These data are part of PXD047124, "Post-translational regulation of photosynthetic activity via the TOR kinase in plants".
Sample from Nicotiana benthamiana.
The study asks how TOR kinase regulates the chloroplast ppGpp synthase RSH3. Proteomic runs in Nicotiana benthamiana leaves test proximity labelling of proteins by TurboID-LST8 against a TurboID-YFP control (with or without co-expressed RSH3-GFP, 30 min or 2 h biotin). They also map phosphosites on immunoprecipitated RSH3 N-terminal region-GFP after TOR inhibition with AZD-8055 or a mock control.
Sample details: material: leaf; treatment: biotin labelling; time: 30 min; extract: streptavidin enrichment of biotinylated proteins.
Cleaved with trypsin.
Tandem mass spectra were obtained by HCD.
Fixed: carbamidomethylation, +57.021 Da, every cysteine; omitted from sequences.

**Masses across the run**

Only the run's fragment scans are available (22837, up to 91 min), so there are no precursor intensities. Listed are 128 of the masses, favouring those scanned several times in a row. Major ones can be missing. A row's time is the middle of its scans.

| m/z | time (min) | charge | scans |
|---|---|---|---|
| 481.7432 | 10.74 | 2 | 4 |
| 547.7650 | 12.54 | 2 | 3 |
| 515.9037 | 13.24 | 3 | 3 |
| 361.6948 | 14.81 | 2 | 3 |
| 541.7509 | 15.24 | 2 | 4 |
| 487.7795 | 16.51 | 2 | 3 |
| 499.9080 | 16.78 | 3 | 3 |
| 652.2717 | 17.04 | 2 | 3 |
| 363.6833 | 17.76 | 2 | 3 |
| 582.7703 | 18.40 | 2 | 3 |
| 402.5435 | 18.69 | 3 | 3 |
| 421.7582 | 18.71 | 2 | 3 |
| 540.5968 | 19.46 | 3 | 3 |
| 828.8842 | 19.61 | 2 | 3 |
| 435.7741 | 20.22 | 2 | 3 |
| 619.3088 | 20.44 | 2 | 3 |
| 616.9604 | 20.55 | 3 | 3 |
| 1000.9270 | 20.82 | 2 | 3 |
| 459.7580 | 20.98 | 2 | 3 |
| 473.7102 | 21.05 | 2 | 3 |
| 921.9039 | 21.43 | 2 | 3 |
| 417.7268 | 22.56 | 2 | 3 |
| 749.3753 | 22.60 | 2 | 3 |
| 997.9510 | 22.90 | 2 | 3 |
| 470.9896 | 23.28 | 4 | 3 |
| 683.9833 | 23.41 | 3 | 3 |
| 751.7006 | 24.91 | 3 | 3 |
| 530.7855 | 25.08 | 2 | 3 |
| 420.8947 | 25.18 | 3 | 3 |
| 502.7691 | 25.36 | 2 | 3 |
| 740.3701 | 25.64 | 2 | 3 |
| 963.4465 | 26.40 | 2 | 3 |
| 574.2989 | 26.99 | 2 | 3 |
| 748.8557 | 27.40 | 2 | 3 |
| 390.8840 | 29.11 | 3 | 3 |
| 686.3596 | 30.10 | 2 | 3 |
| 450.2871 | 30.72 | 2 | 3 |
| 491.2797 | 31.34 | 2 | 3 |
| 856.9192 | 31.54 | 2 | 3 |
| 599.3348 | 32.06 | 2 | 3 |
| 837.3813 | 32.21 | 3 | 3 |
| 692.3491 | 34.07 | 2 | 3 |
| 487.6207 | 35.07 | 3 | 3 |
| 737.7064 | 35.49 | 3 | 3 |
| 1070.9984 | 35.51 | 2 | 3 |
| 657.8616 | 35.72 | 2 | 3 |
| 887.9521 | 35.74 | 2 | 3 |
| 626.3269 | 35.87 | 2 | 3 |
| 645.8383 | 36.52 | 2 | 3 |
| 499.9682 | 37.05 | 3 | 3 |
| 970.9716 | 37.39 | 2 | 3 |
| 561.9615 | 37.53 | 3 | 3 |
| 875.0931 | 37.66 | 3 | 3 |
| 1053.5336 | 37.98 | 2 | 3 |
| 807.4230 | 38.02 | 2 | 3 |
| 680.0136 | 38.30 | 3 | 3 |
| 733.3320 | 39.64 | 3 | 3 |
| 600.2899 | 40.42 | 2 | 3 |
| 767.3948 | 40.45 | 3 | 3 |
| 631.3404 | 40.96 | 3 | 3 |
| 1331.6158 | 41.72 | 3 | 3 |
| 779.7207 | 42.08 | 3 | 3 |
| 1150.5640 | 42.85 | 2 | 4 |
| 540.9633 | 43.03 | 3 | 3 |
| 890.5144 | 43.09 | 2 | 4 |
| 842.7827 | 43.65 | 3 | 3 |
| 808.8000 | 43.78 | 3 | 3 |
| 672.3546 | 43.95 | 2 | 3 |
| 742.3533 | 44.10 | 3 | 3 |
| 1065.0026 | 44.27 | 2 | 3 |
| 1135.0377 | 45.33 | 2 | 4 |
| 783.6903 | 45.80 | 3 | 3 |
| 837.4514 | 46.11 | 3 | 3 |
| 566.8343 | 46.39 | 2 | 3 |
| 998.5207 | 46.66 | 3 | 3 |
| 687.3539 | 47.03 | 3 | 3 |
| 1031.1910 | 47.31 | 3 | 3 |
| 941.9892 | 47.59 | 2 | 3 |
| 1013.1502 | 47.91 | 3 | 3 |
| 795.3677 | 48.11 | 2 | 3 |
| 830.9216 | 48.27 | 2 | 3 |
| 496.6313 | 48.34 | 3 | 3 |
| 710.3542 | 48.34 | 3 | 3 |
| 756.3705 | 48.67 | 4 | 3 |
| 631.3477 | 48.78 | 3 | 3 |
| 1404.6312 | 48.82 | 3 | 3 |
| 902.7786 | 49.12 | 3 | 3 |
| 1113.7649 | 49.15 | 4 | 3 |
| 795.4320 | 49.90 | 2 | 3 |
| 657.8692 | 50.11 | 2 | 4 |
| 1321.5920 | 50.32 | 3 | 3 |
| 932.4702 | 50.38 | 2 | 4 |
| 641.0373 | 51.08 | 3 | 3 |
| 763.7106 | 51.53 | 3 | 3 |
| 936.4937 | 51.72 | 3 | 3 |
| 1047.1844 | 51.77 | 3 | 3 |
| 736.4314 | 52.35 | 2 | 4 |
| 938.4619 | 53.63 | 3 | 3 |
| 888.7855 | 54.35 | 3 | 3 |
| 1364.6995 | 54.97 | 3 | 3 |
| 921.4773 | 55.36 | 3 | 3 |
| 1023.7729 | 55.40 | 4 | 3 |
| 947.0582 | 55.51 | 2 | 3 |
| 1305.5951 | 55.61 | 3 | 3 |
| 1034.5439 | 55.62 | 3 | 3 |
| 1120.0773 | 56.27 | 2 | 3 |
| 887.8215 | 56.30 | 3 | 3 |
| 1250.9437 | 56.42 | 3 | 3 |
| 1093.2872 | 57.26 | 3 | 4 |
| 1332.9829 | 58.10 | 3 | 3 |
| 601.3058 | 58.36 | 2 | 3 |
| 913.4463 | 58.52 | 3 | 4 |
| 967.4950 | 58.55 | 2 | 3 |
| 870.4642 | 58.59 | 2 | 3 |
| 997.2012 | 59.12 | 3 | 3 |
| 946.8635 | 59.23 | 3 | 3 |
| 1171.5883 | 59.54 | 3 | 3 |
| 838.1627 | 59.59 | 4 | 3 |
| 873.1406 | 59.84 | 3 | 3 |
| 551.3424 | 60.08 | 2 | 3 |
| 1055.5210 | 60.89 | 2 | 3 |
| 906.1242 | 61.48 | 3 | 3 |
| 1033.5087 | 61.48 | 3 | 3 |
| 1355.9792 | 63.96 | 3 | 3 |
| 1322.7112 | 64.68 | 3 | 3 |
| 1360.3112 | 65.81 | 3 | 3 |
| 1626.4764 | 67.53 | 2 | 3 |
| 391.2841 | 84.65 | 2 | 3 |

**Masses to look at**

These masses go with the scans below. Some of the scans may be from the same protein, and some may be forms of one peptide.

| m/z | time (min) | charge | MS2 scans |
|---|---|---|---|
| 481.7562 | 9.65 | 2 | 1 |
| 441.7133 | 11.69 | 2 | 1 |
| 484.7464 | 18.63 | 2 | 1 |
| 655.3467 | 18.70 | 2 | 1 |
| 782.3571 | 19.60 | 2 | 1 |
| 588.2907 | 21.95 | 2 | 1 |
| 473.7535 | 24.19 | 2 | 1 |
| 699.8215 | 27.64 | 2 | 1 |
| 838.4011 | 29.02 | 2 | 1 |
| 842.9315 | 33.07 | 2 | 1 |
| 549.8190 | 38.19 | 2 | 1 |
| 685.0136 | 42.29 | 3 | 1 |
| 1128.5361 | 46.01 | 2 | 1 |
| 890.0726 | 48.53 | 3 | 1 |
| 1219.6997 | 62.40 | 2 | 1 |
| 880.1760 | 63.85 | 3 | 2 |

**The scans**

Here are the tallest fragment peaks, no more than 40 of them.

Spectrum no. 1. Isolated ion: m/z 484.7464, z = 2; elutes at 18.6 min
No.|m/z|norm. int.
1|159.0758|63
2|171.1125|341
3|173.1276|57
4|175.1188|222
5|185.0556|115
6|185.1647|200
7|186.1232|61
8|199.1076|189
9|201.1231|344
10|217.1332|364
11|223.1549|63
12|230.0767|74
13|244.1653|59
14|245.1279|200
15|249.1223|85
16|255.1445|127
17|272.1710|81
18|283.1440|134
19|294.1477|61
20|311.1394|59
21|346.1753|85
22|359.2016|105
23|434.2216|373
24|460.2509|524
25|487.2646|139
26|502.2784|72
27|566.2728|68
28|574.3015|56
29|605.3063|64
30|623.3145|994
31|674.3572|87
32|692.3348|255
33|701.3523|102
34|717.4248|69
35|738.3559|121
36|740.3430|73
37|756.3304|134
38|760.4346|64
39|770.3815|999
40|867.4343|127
Explained peaks:
175.1188 → y1
272.1710 → y2
359.2016 → y3
460.2509 → y4
623.3145 → y5
770.3815 → y6
867.4343 → y7
434.2216 → y7^2+
199.1076 → b2
346.1753 → b3
255.1445 → y2-17
605.3063 → y5-18
171.1125 → a2
217.1332 → int. PF-28
245.1279 → int. PF
283.1440 → int. FY-28
311.1394 → int. FY
ID: TPFYTSPR [near certain, 99%]

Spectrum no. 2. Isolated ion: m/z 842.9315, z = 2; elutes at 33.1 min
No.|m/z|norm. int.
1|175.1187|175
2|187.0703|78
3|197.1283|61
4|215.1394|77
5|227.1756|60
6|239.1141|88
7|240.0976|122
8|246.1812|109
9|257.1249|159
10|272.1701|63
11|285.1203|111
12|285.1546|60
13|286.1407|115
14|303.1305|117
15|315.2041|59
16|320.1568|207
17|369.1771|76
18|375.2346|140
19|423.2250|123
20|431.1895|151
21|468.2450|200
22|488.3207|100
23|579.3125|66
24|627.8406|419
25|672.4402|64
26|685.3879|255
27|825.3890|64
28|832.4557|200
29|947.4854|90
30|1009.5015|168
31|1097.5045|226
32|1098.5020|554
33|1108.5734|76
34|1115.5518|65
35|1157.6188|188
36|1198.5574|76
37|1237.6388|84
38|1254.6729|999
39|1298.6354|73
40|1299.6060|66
Explained peaks:
246.1812 → y2
685.3879 → y6
832.4557 → y7
947.4854 → y8
1157.6188 → y10
579.3125 → y10^2+
1254.6729 → y11
627.8406 → y11^2+
303.1305 → b3
431.1895 → b4
1237.6388 → y11-17
285.1203 → b3-18
257.1249 → int. QQ
423.2250 → int. PPLD
ID: SSQQPPLDFPLNDVK [near certain, 99%]

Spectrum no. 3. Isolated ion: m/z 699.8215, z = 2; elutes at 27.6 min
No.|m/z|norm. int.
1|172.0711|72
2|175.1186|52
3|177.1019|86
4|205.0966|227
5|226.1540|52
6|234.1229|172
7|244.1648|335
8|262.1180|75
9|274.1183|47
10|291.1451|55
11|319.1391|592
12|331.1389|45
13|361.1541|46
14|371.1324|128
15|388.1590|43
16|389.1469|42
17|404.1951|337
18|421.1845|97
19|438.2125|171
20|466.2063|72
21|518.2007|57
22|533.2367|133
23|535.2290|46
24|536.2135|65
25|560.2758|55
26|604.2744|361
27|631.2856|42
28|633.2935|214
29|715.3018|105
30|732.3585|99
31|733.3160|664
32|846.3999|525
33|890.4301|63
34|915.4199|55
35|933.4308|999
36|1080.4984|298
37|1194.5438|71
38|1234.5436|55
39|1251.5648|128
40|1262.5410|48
Explained peaks:
244.1648 → y2
404.1951 → y3
533.2367 → y4
604.2744 → y5
733.3160 → y6
846.3999 → y7
933.4308 → y8
1080.4984 → y9
1194.5438 → y10
1251.5648 → y11
205.0966 → b2
319.1391 → b3
466.2063 → b4
226.1540 → y2-18
715.3018 → y6-18
915.4199 → y8-18
535.2290 → b5-18
536.2135 → b5-17
177.1019 → a2
291.1451 → a3
438.2125 → a4
172.0711 → int. GN
234.1229 → int. NF-28
262.1180 → int. NF
ID: FGNFSIEAECPK [near certain, 99%]

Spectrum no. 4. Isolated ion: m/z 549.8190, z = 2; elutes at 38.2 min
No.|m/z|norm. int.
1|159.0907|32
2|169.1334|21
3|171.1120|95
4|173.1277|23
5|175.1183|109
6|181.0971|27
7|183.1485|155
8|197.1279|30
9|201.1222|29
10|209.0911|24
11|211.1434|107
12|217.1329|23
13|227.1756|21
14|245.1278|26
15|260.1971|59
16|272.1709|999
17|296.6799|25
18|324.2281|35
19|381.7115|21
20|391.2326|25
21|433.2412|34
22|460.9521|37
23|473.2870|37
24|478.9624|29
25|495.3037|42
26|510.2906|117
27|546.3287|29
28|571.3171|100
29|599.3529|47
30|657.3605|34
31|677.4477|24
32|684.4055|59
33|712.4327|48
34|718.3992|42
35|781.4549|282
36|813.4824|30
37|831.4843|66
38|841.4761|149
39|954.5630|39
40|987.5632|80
Explained peaks:
175.1183 → y1
272.1709 → y2
571.3171 → y5
684.4055 → y6
781.4549 → y7
391.2326 → y7^2+
171.1120 → b2
712.4327 → b7
183.1485 → int. PI-28
211.1434 → int. PI
217.1329 → int. FP-28
227.1756 → int. IL
245.1278 → int. FP
324.2281 → int. PIL
510.2906 → int. PILAD
ID: GLFPILADPR [near certain, 99%]

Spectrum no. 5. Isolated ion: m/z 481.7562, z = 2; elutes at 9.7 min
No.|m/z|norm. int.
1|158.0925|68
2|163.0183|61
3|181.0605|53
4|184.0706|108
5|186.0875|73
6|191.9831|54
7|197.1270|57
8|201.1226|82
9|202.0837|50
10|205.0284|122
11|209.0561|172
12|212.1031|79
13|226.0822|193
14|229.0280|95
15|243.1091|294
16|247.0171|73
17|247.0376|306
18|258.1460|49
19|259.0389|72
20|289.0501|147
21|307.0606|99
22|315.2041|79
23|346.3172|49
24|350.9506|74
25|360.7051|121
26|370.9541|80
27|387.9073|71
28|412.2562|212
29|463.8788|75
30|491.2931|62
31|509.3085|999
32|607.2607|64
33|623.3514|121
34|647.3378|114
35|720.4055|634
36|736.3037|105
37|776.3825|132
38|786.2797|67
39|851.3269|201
Explained peaks:
315.2041 → y3
412.2562 → y4
509.3085 → y5
623.3514 → y6
720.4055 → y7
360.7051 → y7^2+
243.1091 → b2
201.1226 → y2-17
226.0822 → b2-17
212.1031 → int. PN
ID: NQPNPPPAK [near certain, 99%]

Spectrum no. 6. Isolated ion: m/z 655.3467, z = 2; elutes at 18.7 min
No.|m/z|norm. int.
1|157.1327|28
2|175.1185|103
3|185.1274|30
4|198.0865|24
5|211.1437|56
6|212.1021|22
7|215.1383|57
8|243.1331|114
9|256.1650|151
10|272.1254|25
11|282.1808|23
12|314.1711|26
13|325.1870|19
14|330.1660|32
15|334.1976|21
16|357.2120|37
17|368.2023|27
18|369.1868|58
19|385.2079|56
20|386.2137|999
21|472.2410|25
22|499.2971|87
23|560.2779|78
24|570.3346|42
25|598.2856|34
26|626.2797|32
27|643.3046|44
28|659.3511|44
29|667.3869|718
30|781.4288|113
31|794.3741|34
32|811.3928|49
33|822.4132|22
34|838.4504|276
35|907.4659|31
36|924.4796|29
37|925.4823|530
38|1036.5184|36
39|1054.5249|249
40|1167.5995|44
Explained peaks:
175.1185 → y1
386.2137 → y3
499.2971 → y4
570.3346 → y5
667.3869 → y6
334.1976 → y6^2+
781.4288 → y7
838.4504 → y8
925.4823 → y9
1054.5249 → y10
1167.5995 → y11
256.1650 → b3
385.2079 → b4
472.2410 → b5
643.3046 → b7
811.3928 → b9
924.4796 → b10
368.2023 → y3-18
369.1868 → y3-17
1036.5184 → y10-18
626.2797 → b7-17
357.2120 → a4
157.1327 → int. AL-28
185.1274 → int. AL
211.1437 → int. IP
212.1021 → int. NP
215.1383 → int. LE-28
243.1331 → int. LE
282.1808 → int. PAI
314.1711 → int. ALE
325.1870 → int. IPN
330.1660 → int. LES
ID: AALESGNPAIPNR [near certain, 99%]

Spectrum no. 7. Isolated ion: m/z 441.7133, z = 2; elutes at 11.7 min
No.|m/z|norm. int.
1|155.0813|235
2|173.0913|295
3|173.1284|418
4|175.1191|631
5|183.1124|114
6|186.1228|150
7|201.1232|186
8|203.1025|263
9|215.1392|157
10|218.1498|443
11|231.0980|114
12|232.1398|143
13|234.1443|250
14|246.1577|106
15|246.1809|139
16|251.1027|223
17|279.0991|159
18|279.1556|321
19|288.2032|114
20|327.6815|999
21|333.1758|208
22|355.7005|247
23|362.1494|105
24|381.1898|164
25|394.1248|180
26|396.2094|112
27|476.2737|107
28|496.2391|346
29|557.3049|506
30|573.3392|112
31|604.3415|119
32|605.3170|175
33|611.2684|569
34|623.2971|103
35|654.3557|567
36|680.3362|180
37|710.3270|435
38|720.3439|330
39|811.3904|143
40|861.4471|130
Explained peaks:
218.1498 → y2
333.1758 → y3
496.2391 → y4
611.2684 → y5
710.3270 → y6
811.3904 → y7
173.0913 → b2
201.1232 → y2-17
155.0813 → b2-18
394.1248 → int. DYD
ID: ATVDYDAK [near certain, 99%]

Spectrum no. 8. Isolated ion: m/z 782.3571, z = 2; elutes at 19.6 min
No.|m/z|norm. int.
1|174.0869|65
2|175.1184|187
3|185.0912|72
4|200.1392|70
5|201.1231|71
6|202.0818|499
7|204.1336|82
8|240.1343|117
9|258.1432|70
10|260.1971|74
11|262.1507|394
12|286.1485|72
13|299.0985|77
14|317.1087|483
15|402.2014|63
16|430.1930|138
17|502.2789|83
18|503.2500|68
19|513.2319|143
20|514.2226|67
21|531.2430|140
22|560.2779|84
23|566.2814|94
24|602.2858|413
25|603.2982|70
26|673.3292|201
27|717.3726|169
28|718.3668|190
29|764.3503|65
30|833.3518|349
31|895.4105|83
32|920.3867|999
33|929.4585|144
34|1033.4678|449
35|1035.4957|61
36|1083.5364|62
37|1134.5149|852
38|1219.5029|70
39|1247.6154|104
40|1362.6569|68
Explained peaks:
175.1184 → y1
262.1507 → y2
602.2858 → y6
673.3292 → y7
833.3518 → y8
920.3867 → y9
1033.4678 → y10
1134.5149 → y11
1247.6154 → y12
1362.6569 → y13
202.0818 → b2
317.1087 → b3
430.1930 → b4
531.2430 → b5
299.0985 → b3-18
513.2319 → b5-18
514.2226 → b5-17
174.0869 → a2
201.1231 → int. LS
240.1343 → int. APA
ID: NSDITLSCAPAGDSR [near certain, 99%]

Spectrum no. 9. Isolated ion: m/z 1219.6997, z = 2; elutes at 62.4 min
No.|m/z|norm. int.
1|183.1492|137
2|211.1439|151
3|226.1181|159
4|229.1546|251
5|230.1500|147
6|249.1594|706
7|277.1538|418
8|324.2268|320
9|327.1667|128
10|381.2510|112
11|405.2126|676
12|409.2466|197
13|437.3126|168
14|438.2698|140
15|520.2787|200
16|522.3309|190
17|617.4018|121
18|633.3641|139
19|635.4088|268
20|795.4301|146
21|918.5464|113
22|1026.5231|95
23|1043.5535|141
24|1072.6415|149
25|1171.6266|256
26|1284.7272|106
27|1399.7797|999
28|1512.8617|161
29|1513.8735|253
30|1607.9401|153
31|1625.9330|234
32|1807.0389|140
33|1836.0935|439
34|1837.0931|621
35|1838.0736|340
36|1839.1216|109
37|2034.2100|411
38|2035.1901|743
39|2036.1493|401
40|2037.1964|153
Explained peaks:
229.1546 → y2
1399.7797 → y12
1512.8617 → y13
1836.0935 → y16
918.5464 → y16^2+
277.1538 → b2
405.2126 → b3
211.1439 → y2-18
1171.6266 → y10-18
1284.7272 → y11-18
1607.9401 → y14-18
249.1594 → a2
226.1181 → int. QP
230.1500 → int. TK
324.2268 → int. PIL
327.1667 → int. QPT
409.2466 → int. PTPI
437.3126 → int. PILL
438.2698 → int. LPIN
522.3309 → int. PTPIL
635.4088 → int. PTPILL
1513.8735 → y13 isotope
1837.0931 → y16 isotope
ID: YIQPTPILLPINILEDFTKPL [very likely, 90%]

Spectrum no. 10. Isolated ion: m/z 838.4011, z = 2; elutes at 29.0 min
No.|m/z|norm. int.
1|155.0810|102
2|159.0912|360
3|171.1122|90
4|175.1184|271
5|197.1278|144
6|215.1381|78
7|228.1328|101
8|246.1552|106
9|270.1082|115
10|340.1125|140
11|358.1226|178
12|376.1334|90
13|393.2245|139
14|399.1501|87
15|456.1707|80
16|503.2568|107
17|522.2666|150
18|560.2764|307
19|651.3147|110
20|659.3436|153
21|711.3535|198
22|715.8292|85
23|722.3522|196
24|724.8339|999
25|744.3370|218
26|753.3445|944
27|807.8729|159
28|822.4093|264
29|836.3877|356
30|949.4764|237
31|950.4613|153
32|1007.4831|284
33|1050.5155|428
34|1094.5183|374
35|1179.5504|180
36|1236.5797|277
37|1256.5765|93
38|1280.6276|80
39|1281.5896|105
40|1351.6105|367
Explained peaks:
175.1184 → y1
393.2245 → y3
522.2666 → y4
651.3147 → y5
722.3522 → y6
836.3877 → y7
949.4764 → y8
1050.5155 → y9
1179.5504 → y10
1236.5797 → y11
1351.6105 → y12
724.8339 → y13^2+
753.3445 → y14^2+
171.1122 → b2
228.1328 → b3
715.8292 → y13-18^2+
744.3370 → y14-18^2+
1007.4831 → b11-18
155.0810 → int. GP
197.1278 → int. TL-18
215.1381 → int. TL
270.1082 → int. GPN(+0.98)
399.1501 → int. PN(+0.98)GE
ID: AVGPN(+0.98)GETLNAEEAFR [near certain, 99%]

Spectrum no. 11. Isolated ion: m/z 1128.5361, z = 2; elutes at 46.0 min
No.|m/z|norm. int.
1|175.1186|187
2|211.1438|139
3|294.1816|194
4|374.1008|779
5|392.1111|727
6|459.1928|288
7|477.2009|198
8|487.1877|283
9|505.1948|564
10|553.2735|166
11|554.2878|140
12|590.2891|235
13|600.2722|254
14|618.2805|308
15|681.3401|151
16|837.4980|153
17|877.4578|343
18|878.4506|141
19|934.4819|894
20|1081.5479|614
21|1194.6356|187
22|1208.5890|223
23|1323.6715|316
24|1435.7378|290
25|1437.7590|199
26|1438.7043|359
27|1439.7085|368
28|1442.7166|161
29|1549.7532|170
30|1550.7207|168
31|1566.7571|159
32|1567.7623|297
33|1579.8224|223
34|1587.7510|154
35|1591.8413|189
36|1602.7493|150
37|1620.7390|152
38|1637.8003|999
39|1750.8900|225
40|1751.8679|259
Explained peaks:
294.1816 → y2
553.2735 → y4
681.3401 → y5
877.4578 → y7
934.4819 → y8
1081.5479 → y9
1194.6356 → y10
1323.6715 → y11
1438.7043 → y12
1566.7571 → y13
1637.8003 → y14
1750.8900 → y15
392.1111 → b3
505.1948 → b4
618.2805 → b5
1549.7532 → y13-17
374.1008 → b3-18
487.1877 → b4-18
600.2722 → b5-18
477.2009 → a4
590.2891 → a5
1439.7085 → y12 isotope
1567.7623 → y13 isotope
ID: EDM(+15.99)LIAQDEIFGPVQCVFK selected as M+1 [near certain, 99%]

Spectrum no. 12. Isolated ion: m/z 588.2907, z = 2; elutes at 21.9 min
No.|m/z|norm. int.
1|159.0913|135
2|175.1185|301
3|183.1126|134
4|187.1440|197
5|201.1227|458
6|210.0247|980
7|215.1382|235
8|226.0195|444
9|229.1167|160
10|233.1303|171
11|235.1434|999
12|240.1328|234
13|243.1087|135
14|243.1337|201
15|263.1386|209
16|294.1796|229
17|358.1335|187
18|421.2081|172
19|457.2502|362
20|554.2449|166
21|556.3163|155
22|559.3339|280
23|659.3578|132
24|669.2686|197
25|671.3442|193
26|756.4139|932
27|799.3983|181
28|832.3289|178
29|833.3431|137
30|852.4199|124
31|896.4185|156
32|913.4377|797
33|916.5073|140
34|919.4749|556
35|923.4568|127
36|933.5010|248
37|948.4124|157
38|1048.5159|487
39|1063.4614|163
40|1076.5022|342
Explained peaks:
294.1796 → y2
457.2502 → y3
556.3163 → y4
671.3442 → y5
799.3983 → y6
913.4377 → y7
1076.5022 → y8
263.1386 → b2
896.4185 → y7-17
235.1434 → a2
358.1335 → int. NQD
ID: VYNQDVYFK [near certain, 99%]

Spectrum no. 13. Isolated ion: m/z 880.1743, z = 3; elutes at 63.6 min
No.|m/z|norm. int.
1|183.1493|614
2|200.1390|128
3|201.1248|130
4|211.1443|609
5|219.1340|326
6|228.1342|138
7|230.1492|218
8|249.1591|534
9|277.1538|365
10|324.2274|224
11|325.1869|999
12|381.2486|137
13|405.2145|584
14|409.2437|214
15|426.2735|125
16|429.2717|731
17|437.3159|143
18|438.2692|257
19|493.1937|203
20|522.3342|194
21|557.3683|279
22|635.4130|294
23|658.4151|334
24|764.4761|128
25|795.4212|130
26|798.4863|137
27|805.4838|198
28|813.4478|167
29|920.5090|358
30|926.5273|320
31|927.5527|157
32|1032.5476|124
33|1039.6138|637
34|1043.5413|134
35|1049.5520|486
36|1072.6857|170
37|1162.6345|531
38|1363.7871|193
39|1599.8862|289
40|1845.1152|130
Relative to scan 9, the neutral mass is about 200.12 Da heavier. Shared peaks include that scan's b2 and b3. Moved by the same mass: that scan's y2 to 429.2717 (y4 here), y12 to 1599.8862 (y14 here).
Explained peaks:
219.1340 → y2
429.2717 → y4
557.3683 → y5
658.4151 → y6
805.4838 → y7
920.5090 → y8
1049.5520 → y9
1162.6345 → y10
1599.8862 → y14
277.1538 → b2
405.2145 → b3
813.4478 → b7
926.5273 → b8
1039.6138 → b9
1363.7871 → b12
201.1248 → y2-18
249.1591 → a2
183.1493 → int. PI-28
200.1390 → int. IN-28
211.1443 → int. PI
228.1342 → int. IN
230.1492 → int. TK
324.2274 → int. PIL
325.1869 → int. PIN
409.2437 → int. PTPI
426.2735 → int. KPLS
437.3159 → int. PILL
438.2692 → int. LPIN
493.1937 → int. EDFT
635.4130 → int. PTPILL
ID: YIQPTPILLPINILEDFTKPLSL [near certain, 99%]

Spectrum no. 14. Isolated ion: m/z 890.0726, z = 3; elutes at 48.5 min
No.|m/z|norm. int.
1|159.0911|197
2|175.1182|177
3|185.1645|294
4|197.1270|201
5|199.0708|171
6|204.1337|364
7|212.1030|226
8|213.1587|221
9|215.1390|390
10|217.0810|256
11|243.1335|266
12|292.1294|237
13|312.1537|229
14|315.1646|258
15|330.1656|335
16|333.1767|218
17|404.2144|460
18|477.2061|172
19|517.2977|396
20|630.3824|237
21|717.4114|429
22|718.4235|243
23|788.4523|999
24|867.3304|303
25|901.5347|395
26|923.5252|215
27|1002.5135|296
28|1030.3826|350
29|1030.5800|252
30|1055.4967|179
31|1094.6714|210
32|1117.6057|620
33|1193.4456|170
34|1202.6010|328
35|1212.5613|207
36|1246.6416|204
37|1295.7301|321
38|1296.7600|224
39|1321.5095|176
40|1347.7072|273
Explained peaks:
204.1337 → y2
333.1767 → y3
404.2144 → y4
517.2977 → y5
630.3824 → y6
717.4114 → y7
788.4523 → y8
901.5347 → y9
1030.5800 → y10
1117.6057 → y11
1246.6416 → y12
1347.7072 → y13
217.0810 → b2
330.1656 → b3
477.2061 → b4
867.3304 → b8
1030.3826 → b9
1193.4456 → b10
1321.5095 → b11
315.1646 → y3-18
199.0708 → b2-18
312.1537 → b3-18
197.1270 → int. TL-18
215.1390 → int. TL
243.1335 → int. EI
292.1294 → int. YQ
ID: DTLM(+15.99)M(+15.99)GADYYQTESEIASLLAEGK [near certain, 99%]

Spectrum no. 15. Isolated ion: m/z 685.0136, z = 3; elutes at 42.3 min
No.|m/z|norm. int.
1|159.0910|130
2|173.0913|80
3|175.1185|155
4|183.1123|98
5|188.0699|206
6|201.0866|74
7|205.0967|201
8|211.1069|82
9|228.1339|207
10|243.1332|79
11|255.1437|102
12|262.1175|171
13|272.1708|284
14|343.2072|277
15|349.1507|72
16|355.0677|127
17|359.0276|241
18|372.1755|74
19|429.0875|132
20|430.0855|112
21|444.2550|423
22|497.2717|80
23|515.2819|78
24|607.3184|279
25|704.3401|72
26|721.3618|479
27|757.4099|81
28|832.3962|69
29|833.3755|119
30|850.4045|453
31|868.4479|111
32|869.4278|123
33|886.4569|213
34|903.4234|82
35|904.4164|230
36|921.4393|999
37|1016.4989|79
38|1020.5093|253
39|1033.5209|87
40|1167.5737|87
Explained peaks:
175.1185 → y1
272.1708 → y2
343.2072 → y3
444.2550 → y4
607.3184 → y5
721.3618 → y6
850.4045 → y7
921.4393 → y8
1020.5093 → y9
1167.5737 → y10
228.1339 → b2
515.2819 → b5
757.4099 → b7
886.4569 → b8
1033.5209 → b9
255.1437 → y2-17
704.3401 → y6-17
832.3962 → y7-18
833.3755 → y7-17
903.4234 → y8-18
904.4164 → y8-17
211.1069 → b2-17
497.2717 → b5-18
868.4479 → b8-18
869.4278 → b8-17
1016.4989 → b9-17
173.0913 → int. TA
201.0866 → int. AE
243.1332 → int. LE
372.1755 → int. LEE
ID: LNSTVLEEFVAENYTAPR [near certain, 99%]

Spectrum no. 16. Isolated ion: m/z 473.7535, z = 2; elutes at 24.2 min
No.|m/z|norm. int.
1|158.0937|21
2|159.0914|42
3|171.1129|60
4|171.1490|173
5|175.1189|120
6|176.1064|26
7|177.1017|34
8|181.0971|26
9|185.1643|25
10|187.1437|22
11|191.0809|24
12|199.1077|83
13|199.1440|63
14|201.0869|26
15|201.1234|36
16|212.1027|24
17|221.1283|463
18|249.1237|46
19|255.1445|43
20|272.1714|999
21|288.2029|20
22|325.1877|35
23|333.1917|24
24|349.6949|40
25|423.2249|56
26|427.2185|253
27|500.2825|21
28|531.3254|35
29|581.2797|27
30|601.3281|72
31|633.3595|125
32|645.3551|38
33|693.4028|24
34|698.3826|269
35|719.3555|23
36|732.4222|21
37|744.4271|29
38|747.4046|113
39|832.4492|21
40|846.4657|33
Explained peaks:
175.1189 → y1
272.1714 → y2
500.2825 → y4
601.3281 → y5
698.3826 → y6
349.6949 → y6^2+
423.2249 → y7^2+
249.1237 → b2
158.0937 → y1-17
255.1445 → y2-17
221.1283 → a2
171.1129 → int. PT-28
181.0971 → int. PT-18
199.1077 → int. PT
427.2185 → int. PTLD
ID: TFPTLDPR [near certain, 99%]

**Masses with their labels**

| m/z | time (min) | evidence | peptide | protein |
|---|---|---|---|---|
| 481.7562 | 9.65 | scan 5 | NQPNPPPAK | Heme-binding protein 2 (A0A1U7W877) |
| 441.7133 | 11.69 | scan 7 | ATVDYDAK | Annexin (A0A1S4CZP1) |
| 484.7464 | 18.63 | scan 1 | TPFYTSPR | Glucose-1-phosphate adenylyltransferase (A0A1U7VDM6) |
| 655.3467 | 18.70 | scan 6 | AALESGNPAIPNR | TPA1 |
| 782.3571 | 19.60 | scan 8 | NSDITLSCAPAGDSR | a variant or close relative of Glucose-1-phosphate adenylyltransferase (A0A1U7VDM6) |
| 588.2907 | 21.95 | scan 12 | VYNQDVYFK | Pyruvate kinase (A0A1U7X4P6) |
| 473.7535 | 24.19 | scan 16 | TFPTLDPR | Aldehyde dehydrogenase family 2 member B4, mitochondrial isoform X1 (A0A1S3Z7K9) |
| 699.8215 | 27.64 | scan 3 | FGNFSIEAECPK | glutathione transferase (A0A1U7WL63) |
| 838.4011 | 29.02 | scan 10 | AVGPN(+0.98)GETLNAEEAFR | TPA1 (or a close relative) |
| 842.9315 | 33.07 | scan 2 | SSQQPPLDFPLNDVK | a variant or close relative of Mitochondrial-processing peptidase subunit alpha-like (A0A1U7X9T2) |
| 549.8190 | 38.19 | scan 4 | GLFPILADPR | Pyruvate kinase (A0A1U7X4P6) |
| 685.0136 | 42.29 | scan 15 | LNSTVLEEFVAENYTAPR | Mitochondrial-processing peptidase subunit alpha-like (A0A1U7X9T2) |
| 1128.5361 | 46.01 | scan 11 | EDM(+15.99)LIAQDEIFGPVQCVFK selected as M+1 | Aldehyde dehydrogenase family 2 member B4, mitochondrial isoform X1 (A0A1S3Z7K9) |
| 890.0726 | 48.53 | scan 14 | DTLM(+15.99)M(+15.99)GADYYQTESEIASLLAEGK | Glucose-1-phosphate adenylyltransferase (A0A1U7VDM6) |
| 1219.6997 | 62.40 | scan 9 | YIQPTPILLPINILEDFTKPL | atpI |
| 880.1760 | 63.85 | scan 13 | YIQPTPILLPINILEDFTKPLSL | atpI |

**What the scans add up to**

- Scans 1, 8 and 14: 3 peptides of Glucose-1-phosphate adenylyltransferase (LOC104215019, A0A1U7VDM6, Nicotiana sylvestris) or of its close relatives.
- Scans 2 and 15: 2 peptides of Mitochondrial-processing peptidase subunit alpha-like (LOC104231851, A0A1U7X9T2, Nicotiana sylvestris) or of its close relatives.
- Scans 4 and 12: 2 peptides of Pyruvate kinase (LOC104235091, A0A1U7X4P6, Nicotiana sylvestris). These scans cover residues 373-381 and 466-475 of its 527 residues.
- Scans 6 and 10: 2 peptides of Phenylalanine ammonia-lyase (TPA1, P25872, Nicotiana tabacum). These scans cover residues 223-238 and 638-650 of its 715 residues. 1 of the peptides could also come from a close relative.
- Scans 9 and 13: 2 peptides of ATP synthase subunit a, chloroplastic (atpI, Q3C1H1, Nicotiana sylvestris). These scans cover residues 164-186 of its 247 residues.
- Scans 11 and 16: 2 peptides of Aldehyde dehydrogenase family 2 member B4, mitochondrial isoform X1 (LOC107783944, A0A1S3Z7K9, Nicotiana tabacum). These scans cover residues 72-79 and 426-444 of its 536 residues.